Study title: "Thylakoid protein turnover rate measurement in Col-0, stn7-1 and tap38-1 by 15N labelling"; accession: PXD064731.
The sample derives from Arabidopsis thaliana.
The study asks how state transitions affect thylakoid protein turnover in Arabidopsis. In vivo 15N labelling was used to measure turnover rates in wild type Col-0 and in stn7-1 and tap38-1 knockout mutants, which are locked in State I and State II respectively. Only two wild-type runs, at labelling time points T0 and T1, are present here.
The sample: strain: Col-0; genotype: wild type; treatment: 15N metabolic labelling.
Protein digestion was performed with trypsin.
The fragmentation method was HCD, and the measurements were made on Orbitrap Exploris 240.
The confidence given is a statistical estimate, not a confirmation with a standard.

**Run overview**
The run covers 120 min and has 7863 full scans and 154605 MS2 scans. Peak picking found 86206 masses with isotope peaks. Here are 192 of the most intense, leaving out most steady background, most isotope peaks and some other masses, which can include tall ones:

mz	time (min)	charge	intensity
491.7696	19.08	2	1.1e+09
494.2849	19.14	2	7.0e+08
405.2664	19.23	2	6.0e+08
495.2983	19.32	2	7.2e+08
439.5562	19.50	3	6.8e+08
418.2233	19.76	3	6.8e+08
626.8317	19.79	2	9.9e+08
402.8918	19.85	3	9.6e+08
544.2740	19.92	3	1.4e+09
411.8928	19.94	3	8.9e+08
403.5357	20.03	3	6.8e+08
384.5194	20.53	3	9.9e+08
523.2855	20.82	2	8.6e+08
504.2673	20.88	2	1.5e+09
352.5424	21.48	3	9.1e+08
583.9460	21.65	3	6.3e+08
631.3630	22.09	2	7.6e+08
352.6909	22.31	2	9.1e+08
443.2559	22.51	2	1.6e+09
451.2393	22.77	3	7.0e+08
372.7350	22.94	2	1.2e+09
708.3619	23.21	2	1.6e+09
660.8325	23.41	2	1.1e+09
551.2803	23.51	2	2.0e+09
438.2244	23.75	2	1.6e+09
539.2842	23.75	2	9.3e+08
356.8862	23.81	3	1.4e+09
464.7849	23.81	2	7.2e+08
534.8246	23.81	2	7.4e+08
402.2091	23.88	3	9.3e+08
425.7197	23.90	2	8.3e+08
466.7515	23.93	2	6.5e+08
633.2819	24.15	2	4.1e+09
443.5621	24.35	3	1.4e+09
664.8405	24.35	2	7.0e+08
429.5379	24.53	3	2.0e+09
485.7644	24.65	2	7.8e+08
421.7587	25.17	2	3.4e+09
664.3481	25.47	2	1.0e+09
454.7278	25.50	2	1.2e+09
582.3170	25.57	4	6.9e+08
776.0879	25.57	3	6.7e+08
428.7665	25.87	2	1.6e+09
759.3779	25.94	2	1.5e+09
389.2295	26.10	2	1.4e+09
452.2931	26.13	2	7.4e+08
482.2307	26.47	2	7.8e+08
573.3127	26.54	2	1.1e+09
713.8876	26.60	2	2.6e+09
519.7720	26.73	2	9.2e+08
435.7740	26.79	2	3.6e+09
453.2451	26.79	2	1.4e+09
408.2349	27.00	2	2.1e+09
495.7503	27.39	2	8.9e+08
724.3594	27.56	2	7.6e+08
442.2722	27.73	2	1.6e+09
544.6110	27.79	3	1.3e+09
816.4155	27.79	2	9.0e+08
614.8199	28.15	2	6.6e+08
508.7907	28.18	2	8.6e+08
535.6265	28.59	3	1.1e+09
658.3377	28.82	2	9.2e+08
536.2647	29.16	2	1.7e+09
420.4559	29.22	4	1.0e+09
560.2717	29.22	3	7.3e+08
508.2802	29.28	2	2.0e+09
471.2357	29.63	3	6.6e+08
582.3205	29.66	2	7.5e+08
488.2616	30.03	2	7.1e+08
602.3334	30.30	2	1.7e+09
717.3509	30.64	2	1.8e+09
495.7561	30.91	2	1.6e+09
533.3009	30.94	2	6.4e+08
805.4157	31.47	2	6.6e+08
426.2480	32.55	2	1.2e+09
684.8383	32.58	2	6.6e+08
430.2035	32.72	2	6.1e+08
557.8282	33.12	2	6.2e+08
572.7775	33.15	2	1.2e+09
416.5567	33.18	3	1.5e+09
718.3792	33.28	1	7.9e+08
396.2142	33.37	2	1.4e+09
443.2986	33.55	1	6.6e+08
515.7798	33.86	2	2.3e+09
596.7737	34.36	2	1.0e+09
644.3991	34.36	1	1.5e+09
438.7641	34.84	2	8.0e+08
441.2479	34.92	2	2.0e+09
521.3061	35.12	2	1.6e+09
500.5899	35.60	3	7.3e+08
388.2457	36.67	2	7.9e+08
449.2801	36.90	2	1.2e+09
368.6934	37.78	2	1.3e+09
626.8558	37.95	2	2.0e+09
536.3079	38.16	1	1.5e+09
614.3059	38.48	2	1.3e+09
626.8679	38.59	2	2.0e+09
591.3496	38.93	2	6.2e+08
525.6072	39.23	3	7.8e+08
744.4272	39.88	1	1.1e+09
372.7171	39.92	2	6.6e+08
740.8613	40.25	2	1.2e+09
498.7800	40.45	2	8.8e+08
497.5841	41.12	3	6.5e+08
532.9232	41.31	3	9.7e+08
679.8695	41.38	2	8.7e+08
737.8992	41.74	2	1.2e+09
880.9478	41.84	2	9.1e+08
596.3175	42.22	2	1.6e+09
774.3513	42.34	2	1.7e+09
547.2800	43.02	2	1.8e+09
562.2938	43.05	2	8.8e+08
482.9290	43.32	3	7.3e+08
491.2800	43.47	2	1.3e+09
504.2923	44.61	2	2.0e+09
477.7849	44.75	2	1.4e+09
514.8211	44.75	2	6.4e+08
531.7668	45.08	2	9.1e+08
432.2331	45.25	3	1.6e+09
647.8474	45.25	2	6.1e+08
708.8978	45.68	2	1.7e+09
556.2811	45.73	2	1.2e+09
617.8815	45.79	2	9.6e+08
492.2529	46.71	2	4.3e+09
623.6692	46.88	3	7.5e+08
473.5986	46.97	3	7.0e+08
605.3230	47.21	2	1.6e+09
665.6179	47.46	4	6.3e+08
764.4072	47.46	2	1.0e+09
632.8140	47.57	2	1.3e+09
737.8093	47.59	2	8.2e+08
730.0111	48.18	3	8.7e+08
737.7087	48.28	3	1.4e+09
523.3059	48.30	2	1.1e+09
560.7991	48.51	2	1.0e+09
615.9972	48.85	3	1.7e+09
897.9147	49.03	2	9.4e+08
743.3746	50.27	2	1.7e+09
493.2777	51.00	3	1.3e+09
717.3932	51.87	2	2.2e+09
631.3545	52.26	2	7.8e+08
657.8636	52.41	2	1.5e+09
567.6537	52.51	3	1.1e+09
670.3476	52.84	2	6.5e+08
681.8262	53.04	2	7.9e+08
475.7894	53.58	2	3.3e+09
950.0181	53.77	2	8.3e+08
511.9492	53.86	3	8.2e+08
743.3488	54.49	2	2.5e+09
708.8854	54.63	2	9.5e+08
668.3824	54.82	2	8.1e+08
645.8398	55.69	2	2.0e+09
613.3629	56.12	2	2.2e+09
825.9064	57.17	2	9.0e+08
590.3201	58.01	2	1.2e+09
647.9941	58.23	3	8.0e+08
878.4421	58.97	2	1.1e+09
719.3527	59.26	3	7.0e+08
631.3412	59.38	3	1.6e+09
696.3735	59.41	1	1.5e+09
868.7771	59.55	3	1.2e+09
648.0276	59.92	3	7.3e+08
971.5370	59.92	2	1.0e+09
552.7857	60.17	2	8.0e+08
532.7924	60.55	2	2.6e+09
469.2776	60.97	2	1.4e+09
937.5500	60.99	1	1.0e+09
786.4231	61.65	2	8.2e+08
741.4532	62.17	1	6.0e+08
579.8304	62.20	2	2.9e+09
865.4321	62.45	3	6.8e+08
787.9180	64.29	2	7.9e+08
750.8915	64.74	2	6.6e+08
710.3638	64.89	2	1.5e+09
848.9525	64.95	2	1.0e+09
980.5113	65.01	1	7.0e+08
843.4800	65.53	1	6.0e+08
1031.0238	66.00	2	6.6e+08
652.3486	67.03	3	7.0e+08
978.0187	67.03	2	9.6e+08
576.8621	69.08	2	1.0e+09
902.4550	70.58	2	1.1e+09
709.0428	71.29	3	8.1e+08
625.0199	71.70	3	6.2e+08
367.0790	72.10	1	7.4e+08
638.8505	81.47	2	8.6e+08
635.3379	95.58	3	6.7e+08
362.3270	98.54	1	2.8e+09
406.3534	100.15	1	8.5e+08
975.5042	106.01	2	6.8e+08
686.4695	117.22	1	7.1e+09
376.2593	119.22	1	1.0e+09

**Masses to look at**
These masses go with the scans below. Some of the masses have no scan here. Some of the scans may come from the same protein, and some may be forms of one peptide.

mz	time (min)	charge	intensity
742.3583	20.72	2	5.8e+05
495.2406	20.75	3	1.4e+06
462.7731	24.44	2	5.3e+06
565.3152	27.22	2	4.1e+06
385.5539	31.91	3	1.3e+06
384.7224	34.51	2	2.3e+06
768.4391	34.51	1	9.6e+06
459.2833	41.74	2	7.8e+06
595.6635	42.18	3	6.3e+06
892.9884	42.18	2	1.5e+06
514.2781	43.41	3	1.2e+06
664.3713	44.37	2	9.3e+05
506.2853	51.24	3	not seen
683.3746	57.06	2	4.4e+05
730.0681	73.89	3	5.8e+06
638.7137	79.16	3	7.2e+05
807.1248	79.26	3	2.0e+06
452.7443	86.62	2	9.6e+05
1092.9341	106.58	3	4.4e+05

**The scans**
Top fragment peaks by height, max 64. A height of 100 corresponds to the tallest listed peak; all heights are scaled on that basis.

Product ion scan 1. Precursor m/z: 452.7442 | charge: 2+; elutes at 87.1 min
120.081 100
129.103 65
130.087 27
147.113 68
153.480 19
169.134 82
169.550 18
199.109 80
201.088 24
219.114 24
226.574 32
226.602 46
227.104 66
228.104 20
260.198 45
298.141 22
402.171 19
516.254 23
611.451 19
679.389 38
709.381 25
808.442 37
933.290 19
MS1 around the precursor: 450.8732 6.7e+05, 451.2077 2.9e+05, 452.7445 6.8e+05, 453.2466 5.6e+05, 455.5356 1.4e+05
Call: no confident match

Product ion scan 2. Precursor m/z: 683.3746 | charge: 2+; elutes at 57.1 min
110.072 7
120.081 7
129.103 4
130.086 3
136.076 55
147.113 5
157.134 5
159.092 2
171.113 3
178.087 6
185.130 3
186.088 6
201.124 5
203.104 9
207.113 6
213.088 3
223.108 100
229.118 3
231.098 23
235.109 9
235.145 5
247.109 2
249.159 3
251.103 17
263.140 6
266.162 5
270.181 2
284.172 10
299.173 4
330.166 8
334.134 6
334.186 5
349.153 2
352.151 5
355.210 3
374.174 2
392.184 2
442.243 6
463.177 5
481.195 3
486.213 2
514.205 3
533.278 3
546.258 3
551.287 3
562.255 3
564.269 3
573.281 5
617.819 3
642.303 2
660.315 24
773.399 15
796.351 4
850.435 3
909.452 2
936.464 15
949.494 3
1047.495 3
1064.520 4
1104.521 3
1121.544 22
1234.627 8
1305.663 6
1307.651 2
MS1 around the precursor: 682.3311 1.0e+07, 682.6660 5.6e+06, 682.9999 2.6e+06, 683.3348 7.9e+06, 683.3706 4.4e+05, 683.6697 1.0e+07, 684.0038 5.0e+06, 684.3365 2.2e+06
Call: GLVFVGELPYGSK (prob. 0.98)
From: Mannosyl-oligosaccharide 1,2-alpha-mannosidase MNS3 (MNS3, Q93Y37)
Ion assignments:
imm. F 120.081
y1-H2O+ 129.103
y1-NH3+ 130.086
imm. Y 136.076
y1+ 147.113
b2+ 171.113
b3+ 270.181
y5-H2O+ 533.278
y5+ 551.287
y8+ 850.435
y9+ 949.494
Further peaks fit a co-eluting peptide: SYTEVYALGQYISMSAHK/3 at m/z 683.33, with b2+ 251.103, y2+ 284.172, b3+ 352.151, y3+ 355.210, y4+ 442.243, b4+ 481.195, y5+ 573.281, y6+ 660.315, y7+ 773.399, y8+ 936.464, y9+ 1064.520, y10+ 1121.544, y11+ 1234.627, y12+ 1305.663

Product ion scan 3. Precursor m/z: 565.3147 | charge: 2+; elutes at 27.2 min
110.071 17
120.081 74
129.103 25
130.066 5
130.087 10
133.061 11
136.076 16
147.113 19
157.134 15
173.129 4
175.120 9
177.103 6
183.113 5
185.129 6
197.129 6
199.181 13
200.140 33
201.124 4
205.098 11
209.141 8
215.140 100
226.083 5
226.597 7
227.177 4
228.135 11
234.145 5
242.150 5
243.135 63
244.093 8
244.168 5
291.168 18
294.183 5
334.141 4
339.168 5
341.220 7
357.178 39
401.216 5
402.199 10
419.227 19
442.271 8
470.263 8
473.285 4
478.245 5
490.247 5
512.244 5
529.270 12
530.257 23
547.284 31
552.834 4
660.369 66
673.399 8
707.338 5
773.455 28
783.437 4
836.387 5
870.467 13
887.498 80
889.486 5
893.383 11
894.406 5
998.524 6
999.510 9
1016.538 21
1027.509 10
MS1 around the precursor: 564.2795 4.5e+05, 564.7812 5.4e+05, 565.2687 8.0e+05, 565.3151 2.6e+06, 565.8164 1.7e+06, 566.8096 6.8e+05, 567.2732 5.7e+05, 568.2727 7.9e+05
Call: LENLLQQGSK (prob. 0.99)
From: Protein ACTIVITY OF BC1 COMPLEX KINASE 3, chloroplastic (ABC1K3, Q9MA15)
Ion assignments:
y1-H2O+ 129.103
y1-NH3+ 130.087
y1+ 147.113
int(LL-CO) 199.181
int(NL-CO) 200.140
a2+ 215.140
int(EN-H2O) 226.083
int(LL) 227.177
int(NL) 228.135
y2+ 234.145
int(LQ) 242.150
b2+ 243.135
int(EN) 244.093
y3+ 291.168
b3-H2O+ 339.168
int(NLL) 341.220
b3+ 357.178
y4-H2O+ 401.216
y4-NH3+ 402.199
y4+ 419.227
b4+ 470.263
y5-H2O+ 529.270
y5-NH3+ 530.257
y5+ 547.284
y6+ 660.369
y7+ 773.455
y8-NH3+ 870.467
y8+ 887.498
y9-H2O+ 998.524
y9-NH3+ 999.510
y9+ 1016.538

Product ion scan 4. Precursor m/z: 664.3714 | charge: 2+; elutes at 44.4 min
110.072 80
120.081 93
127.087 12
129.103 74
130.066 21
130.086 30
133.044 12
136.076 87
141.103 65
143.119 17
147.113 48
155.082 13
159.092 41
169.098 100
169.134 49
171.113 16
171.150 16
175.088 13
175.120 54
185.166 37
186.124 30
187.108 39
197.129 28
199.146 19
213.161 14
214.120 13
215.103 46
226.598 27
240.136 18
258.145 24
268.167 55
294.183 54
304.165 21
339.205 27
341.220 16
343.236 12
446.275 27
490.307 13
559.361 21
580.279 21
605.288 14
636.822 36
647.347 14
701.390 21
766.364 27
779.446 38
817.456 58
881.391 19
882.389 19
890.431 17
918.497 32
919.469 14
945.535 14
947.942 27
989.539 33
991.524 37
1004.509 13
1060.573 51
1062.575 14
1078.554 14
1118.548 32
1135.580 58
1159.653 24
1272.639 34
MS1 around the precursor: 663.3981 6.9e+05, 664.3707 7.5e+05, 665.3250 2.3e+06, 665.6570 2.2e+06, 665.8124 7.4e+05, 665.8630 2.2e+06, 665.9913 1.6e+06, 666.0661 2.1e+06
Call: APVAATPLMESLK (prob. 0.99)
From: Uncharacterized protein (At2g37400, A0A5S9X4W7)
Ion assignments:
y1-H2O+ 129.103
y1-NH3+ 130.086
a2+ 141.103
y1+ 147.113
b2+ 169.098
b3+ 268.167
b4+ 339.205
y7+ 817.456
y8+ 918.497
y9+ 989.539
y10+ 1060.573
y11+ 1159.653

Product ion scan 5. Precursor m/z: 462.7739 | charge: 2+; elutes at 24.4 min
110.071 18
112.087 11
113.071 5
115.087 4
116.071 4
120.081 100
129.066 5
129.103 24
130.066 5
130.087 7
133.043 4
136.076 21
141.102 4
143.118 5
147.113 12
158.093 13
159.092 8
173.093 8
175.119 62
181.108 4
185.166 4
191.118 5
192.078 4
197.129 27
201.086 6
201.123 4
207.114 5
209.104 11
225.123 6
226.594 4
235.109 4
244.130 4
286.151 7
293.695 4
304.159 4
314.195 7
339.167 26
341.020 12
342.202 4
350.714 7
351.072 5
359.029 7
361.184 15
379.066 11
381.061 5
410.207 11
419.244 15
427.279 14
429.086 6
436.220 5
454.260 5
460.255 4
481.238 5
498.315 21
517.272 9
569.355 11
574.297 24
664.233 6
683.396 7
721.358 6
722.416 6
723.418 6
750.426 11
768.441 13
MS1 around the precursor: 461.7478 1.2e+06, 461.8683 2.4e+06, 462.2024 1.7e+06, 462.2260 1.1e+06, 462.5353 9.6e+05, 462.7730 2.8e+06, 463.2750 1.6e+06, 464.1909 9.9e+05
Call: [Gln->pyro-Glu]-QINAALRR (prob. 0.99)
From: Protein FLUORESCENT IN BLUE LIGHT, chloroplastic (FLU, Q940U6)
Ion assignments:
imm. R-NH3 112.087
y1-NH3+ 158.093
y1+ 175.119
a2+ 197.129
b2-H2O+ 207.114
b2+ 225.123
y5++ 293.695
y2-NH3+ 314.195
b3+ 339.167
y6-NH3++ 342.202
y6++ 350.714
b4+ 410.207
y3-NH3+ 427.279
p-NH3++ 454.260
b5+ 481.238
y4-NH3+ 498.315
y5-NH3+ 569.355
y6-NH3+ 683.396
b7+ 750.426

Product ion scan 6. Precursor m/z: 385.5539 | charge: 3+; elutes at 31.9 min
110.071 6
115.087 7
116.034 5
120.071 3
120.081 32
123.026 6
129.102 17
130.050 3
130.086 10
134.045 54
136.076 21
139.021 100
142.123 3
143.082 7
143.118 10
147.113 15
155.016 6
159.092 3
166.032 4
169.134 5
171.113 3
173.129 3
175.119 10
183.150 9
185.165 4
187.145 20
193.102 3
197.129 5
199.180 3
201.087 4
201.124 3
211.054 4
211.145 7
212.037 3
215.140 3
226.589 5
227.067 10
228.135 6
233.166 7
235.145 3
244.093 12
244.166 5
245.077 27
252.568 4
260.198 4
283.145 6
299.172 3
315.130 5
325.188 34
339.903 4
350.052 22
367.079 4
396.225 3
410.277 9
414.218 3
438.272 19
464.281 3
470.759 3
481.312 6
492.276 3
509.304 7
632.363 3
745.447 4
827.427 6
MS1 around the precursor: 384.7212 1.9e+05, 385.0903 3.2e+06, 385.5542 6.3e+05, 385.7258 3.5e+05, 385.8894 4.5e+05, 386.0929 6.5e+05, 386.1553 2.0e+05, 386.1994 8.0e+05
Call: LTISDHDLLK (prob. 0.90)
From: Trafficking protein particle complex II-specific subunit 130 homolog (TRS130, F4K0C4)
Ion assignments:
imm. H 110.071
y1-H2O+ 129.102
y1-NH3+ 130.086
y1+ 147.113
y3++ 187.145
b2-H2O+ 197.129
b2+ 215.140
y2+ 260.198
y7++ 414.218
y8++ 470.759
y7+ 827.427

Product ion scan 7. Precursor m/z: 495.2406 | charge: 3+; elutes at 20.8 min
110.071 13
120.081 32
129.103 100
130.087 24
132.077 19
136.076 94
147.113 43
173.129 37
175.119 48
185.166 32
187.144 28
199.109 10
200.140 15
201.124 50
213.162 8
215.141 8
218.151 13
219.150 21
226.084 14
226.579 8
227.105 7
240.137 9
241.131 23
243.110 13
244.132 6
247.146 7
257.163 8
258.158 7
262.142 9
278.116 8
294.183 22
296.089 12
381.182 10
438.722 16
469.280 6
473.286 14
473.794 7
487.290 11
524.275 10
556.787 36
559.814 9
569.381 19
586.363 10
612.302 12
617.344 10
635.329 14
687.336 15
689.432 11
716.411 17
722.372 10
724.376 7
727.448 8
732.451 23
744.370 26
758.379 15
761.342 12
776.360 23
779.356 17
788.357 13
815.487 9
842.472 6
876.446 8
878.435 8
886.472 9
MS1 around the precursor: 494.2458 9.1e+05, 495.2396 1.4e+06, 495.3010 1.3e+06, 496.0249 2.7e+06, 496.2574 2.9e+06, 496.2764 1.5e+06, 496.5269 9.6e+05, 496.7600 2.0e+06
Call: NQEPEKAYTEFK (prob. 0.99)
From: Protein FLUORESCENT IN BLUE LIGHT, chloroplastic (FLU, Q940U6)
Ion assignments:
imm. F 120.081
y1-H2O+ 129.103
y1-NH3+ 130.087
imm. Y 136.076
y1+ 147.113
b2-NH3+ 226.084
b2+ 243.110
y2+ 294.183
y4+ 524.275
y9++ 556.787
y10-H2O++ 612.302
y5+ 687.336
y6+ 758.379
y7+ 886.472

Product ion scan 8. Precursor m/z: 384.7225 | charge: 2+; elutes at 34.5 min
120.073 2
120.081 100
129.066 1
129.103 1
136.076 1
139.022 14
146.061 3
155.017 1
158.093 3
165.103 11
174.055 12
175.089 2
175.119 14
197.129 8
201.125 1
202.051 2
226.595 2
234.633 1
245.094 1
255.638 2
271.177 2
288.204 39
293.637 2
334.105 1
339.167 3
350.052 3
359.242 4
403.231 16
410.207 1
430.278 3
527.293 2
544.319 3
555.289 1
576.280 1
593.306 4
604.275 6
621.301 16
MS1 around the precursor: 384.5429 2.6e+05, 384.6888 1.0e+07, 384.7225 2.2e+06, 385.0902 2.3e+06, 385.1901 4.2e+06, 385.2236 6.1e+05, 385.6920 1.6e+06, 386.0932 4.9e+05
Compared with scan 5, the neutral mass is about 156.10 Da lighter. Shared peaks include that scan's b3+, b4+ and y1+.
Call: [Gln->pyro-Glu]-QINAALR (prob. 0.99)
From: Protein FLUORESCENT IN BLUE LIGHT, chloroplastic (FLU, Q940U6)
Ion assignments:
y1-NH3+ 158.093
y1+ 175.119
a2+ 197.129
y2-NH3+ 271.177
y2+ 288.204
b3+ 339.167
y3+ 359.242
b4+ 410.207
y4+ 430.278
y5-NH3+ 527.293
y5+ 544.319

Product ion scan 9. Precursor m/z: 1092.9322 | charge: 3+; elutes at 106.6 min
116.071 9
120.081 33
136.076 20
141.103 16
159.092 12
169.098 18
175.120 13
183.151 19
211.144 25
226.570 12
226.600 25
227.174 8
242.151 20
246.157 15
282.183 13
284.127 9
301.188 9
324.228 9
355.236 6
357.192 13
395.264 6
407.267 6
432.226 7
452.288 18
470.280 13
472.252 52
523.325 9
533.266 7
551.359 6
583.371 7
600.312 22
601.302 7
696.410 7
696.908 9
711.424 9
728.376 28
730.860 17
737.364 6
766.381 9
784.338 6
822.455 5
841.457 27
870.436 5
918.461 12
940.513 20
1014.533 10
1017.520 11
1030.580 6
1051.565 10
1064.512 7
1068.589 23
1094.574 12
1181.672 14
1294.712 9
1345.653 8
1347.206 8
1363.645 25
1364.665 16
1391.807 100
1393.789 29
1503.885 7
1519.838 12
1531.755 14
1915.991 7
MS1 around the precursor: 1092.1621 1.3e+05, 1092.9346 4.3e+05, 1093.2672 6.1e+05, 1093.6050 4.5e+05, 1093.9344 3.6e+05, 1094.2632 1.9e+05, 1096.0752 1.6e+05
Call: IWGLLQSSESFDPAILQPILQVLQQPEAR (prob. 0.99)
From: Protein ACTIVITY OF BC1 COMPLEX KINASE 3, chloroplastic (ABC1K3, Q9MA15)
Ion assignments:
imm. F 120.081
int(PA-CO) 141.103
imm. W 159.092
int(PA) 169.098
y1+ 175.120
int(PI-CO) 183.151
int(PI) 211.144
int(LQ) 242.151
y2+ 246.157
int(PAI) 282.183
int(DPA) 284.127
int(PIL) 324.228
int(LLQ) 355.236
b3+ 357.192
int(ILQP) 452.288
b4+ 470.280
y4+ 472.252
int(PAILQ) 523.325
int(PILQV) 551.359
b5+ 583.371
y5+ 600.312
y12++ 696.410
y12++ isotope 696.908
b6+ 711.424
y6+ 728.376
y7+ 841.457
y8+ 940.513
b9+ 1014.533
y9-NH3+ 1051.565
y9+ 1068.589
y10+ 1181.672
b12-H2O+ 1345.653
b12+ 1363.645
y12+ 1391.807
b14+ 1531.755

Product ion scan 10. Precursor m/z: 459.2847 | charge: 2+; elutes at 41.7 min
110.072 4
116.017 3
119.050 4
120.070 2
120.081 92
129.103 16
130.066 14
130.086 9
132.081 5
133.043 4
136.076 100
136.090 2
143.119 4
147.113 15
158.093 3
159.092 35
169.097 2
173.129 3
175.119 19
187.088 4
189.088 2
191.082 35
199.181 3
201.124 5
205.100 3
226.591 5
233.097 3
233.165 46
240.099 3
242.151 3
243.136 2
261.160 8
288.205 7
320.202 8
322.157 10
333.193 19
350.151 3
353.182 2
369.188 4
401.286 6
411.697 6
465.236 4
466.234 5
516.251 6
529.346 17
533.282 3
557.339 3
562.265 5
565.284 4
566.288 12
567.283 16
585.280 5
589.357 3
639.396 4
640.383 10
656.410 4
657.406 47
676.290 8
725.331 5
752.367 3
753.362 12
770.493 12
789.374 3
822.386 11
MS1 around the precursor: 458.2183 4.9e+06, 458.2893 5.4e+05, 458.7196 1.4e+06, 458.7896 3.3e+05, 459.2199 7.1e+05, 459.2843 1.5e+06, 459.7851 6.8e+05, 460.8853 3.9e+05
Call: FLQQLLR (prob. 0.99)
From: Protein ACTIVITY OF BC1 COMPLEX KINASE 3, chloroplastic (ABC1K3, Q9MA15)
Ion assignments:
imm. F 120.081
y1-NH3+ 158.093
y1+ 175.119
a2+ 233.165
b2+ 261.160
y2+ 288.205
y3+ 401.286
y4+ 529.346
y5-NH3+ 640.383
y5+ 657.406
y6+ 770.493

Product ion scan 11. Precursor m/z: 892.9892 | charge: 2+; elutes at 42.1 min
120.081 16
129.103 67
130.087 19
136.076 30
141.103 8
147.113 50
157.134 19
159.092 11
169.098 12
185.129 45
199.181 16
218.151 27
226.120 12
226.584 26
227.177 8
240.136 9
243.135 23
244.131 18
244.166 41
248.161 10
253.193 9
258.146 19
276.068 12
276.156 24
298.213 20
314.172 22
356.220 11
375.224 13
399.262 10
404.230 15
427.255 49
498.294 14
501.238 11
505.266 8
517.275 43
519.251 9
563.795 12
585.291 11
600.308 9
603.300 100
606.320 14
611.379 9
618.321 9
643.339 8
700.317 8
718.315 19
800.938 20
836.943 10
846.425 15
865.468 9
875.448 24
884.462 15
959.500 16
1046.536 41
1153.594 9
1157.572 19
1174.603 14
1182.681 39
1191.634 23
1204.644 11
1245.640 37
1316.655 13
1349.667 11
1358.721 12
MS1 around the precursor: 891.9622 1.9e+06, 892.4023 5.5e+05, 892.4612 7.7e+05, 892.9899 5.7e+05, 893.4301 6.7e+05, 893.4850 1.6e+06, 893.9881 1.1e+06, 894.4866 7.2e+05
Call: IALELAQSLKDPTEEK (prob. 0.99)
From: Protein FLUORESCENT IN BLUE LIGHT, chloroplastic (FLU, Q940U6)
Ion assignments:
y1-H2O+ 129.103
y1-NH3+ 130.087
y1+ 147.113
a2+ 157.134
b2+ 185.129
int(LE) 243.135
int(KD) 244.131
y2-H2O+ 258.146
y2+ 276.156
b3+ 298.213
int(ALE) 314.172
int(LEL) 356.220
a4+ 399.262
b4+ 427.255
y5-H2O+ 585.291
y5+ 603.300
b6+ 611.379
y6-H2O+ 700.317
y14++ 800.938
y7+ 846.425
p-NH3++ 884.462
y8+ 959.500
y9+ 1046.536
y10-NH3+ 1157.572
y10+ 1174.603
b11+ 1182.681
y11+ 1245.640
y12+ 1358.721

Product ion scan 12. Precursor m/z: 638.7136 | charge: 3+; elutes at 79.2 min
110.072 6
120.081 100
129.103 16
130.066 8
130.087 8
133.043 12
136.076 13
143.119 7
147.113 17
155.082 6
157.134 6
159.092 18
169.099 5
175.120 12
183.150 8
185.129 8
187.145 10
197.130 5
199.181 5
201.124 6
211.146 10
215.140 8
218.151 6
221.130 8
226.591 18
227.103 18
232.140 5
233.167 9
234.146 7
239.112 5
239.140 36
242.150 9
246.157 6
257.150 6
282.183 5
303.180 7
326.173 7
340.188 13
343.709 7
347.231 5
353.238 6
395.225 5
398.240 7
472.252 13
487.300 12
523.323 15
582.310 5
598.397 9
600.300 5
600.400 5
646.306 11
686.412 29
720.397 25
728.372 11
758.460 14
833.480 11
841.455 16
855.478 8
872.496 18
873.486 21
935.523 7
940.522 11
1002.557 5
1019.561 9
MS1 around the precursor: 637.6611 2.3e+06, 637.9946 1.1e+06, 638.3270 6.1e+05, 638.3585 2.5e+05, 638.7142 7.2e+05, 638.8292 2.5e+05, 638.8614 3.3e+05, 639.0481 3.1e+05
Compared with scan 9, this peptide measures about 1362.66 Da lighter. Shared peaks include scan 9's y1+, y2+, y4+, y6+, y7+ and y8+. Moved by the same mass: that scan's b14+ to 169.099 (b2+ here).
Call: PAILQPILQVLQQPEAR (prob. 0.90)
From: Protein ACTIVITY OF BC1 COMPLEX KINASE 3, chloroplastic (ABC1K3, Q9MA15)
Ion assignments:
b2+ 169.099
y1+ 175.120
y2+ 246.157
b3+ 282.183
y4+ 472.252
b5+ 523.323
y6+ 728.372
y7+ 841.455
y8+ 940.522

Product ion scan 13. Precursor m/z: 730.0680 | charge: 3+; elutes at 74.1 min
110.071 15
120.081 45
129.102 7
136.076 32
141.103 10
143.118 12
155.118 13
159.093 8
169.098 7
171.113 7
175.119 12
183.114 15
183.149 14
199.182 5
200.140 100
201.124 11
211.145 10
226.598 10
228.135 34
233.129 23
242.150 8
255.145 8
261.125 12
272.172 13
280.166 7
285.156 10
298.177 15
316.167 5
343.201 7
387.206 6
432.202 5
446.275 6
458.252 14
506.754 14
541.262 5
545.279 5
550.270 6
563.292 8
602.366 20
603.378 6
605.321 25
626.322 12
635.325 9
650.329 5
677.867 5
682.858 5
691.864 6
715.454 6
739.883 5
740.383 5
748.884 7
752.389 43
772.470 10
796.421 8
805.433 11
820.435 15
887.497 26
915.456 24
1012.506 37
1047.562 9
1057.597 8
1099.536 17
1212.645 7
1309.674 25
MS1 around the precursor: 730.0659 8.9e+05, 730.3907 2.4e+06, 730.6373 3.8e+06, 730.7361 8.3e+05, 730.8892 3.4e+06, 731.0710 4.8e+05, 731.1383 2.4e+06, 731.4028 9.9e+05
Call: none found

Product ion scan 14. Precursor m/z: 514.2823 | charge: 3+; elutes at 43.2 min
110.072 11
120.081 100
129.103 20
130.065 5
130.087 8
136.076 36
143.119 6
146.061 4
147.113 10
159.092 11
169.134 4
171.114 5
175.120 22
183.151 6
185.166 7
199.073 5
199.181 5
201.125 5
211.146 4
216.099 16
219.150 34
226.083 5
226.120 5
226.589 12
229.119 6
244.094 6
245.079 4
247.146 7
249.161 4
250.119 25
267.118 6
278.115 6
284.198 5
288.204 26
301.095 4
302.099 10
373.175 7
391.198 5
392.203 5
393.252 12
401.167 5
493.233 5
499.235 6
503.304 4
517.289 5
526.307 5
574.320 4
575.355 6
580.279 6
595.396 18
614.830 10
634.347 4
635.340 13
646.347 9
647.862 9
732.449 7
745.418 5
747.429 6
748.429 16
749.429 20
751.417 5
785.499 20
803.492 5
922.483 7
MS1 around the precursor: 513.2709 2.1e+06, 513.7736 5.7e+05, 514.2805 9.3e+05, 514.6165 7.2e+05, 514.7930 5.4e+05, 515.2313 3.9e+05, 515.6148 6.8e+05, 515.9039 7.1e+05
Call: FVFNTEAHPLPIR (prob. 0.99)
From: Mannosyl-oligosaccharide 1,2-alpha-mannosidase MNS3 (MNS3, Q93Y37)
Ion assignments:
imm. H 110.072
imm. F 120.081
y1+ 175.120
a2+ 219.150
b2+ 247.146
y2+ 288.204
y9++ 517.289
y10++ 574.320
y5+ 595.396
y11++ 647.862
y6+ 732.449
y7+ 803.492

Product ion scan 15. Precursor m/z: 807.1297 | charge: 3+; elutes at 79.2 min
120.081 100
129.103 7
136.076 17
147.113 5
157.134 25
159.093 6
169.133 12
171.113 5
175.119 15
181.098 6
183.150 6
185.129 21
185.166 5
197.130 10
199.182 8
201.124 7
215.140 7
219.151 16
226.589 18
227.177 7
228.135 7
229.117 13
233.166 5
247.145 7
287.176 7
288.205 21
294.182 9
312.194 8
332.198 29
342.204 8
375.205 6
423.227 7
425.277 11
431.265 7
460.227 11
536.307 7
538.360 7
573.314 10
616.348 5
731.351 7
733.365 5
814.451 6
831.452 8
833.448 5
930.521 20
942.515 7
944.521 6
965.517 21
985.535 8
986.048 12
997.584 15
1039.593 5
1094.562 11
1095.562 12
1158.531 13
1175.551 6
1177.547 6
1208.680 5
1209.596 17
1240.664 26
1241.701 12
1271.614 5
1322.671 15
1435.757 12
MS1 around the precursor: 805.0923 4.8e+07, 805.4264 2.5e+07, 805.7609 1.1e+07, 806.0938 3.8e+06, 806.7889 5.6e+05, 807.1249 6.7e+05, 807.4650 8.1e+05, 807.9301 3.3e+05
Call: none found
Part of the spectrum fits: ALFVQPTLLLLDEPTNHLDLR/3 at m/z 806.80, with y1+ 175.119, b2+ 185.129, y2+ 288.205, b3+ 332.198, b4+ 431.265, y8+ 965.517, y9+ 1094.562, y11+ 1322.671, y12+ 1435.757

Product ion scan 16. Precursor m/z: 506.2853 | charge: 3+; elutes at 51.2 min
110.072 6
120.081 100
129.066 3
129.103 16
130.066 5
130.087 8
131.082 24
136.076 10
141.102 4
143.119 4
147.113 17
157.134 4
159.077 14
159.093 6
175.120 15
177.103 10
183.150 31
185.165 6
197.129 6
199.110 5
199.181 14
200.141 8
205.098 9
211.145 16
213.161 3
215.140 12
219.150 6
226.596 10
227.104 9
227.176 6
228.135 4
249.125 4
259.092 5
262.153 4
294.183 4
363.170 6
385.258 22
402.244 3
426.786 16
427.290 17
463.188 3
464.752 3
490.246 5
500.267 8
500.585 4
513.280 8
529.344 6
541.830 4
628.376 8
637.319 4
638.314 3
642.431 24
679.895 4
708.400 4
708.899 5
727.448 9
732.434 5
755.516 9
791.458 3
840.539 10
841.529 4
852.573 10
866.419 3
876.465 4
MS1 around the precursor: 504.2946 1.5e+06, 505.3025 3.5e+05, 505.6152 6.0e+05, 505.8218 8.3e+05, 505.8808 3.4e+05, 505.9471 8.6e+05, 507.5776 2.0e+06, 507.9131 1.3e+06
Call: TGFEEILVKDPLR (prob. 0.99)
From: Uncharacterized protein (At2g37400, A0A5S9X4W7)
Ion assignments:
imm. F 120.081
a2+ 131.082
b2+ 159.077
y1+ 175.120
y3+ 385.258
int(GFEE) 463.188
y9++ 541.830
y5+ 628.376
y11++ 679.895
y12++ 708.400
y12++ isotope 708.899
y6+ 727.448
y7+ 840.539
Further peaks fit a co-eluting peptide: SAPILQLIR/2 at m/z 505.82, with y4+ 529.344, y5+ 642.431, y6+ 755.516, y7+ 852.573

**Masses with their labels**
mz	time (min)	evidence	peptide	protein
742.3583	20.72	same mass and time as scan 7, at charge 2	NQEPEKAYTEFK	FLU
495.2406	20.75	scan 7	NQEPEKAYTEFK	FLU
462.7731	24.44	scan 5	[Gln->pyro-Glu]-QINAALRR	FLU
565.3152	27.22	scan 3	LENLLQQGSK	ABC1K3
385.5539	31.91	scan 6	LTISDHDLLK	TRS130
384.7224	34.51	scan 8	[Gln->pyro-Glu]-QINAALR	FLU
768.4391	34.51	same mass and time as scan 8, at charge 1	[Gln->pyro-Glu]-QINAALR	FLU
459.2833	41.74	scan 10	FLQQLLR	ABC1K3
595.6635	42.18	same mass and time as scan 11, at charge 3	IALELAQSLKDPTEEK	FLU
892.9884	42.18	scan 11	IALELAQSLKDPTEEK	FLU
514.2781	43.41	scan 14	FVFNTEAHPLPIR	MNS3
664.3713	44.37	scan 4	APVAATPLMESLK	Uncharacterized protein (A0A5S9X4W7)
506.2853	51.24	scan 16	TGFEEILVKDPLR	Uncharacterized protein (A0A5S9X4W7)
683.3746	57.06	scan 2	GLVFVGELPYGSK	MNS3
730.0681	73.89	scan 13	no label	-
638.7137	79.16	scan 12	PAILQPILQVLQQPEAR	ABC1K3
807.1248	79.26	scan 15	no label	-
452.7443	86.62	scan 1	no label	-
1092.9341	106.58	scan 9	IWGLLQSSESFDPAILQPILQVLQQPEAR	ABC1K3

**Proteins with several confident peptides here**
- Scans 2 and 14: 2 peptides of Mannosyl-oligosaccharide 1,2-alpha-mannosidase MNS3 (MNS3, Q93Y37). These scans cover residues 404-416 and 609-621 of its 624 residues.
- Scans 3, 9, 10 and 12: 4 peptides of Protein ACTIVITY OF BC1 COMPLEX KINASE 3, chloroplastic (ABC1K3, Q9MA15). These scans cover residues 551-560, 649-677 and 695-701 of its 711 residues.
- Scans 4 and 16: 2 peptides of Uncharacterized protein (At2g37400, A0A5S9X4W7). These scans cover residues 92-104 and 185-197 of its 333 residues.
- Scans 5, 7, 8 and 11: 4 peptides of Protein FLUORESCENT IN BLUE LIGHT, chloroplastic (FLU, Q940U6). These scans cover residues 162-169 and 216-243 of its 316 residues.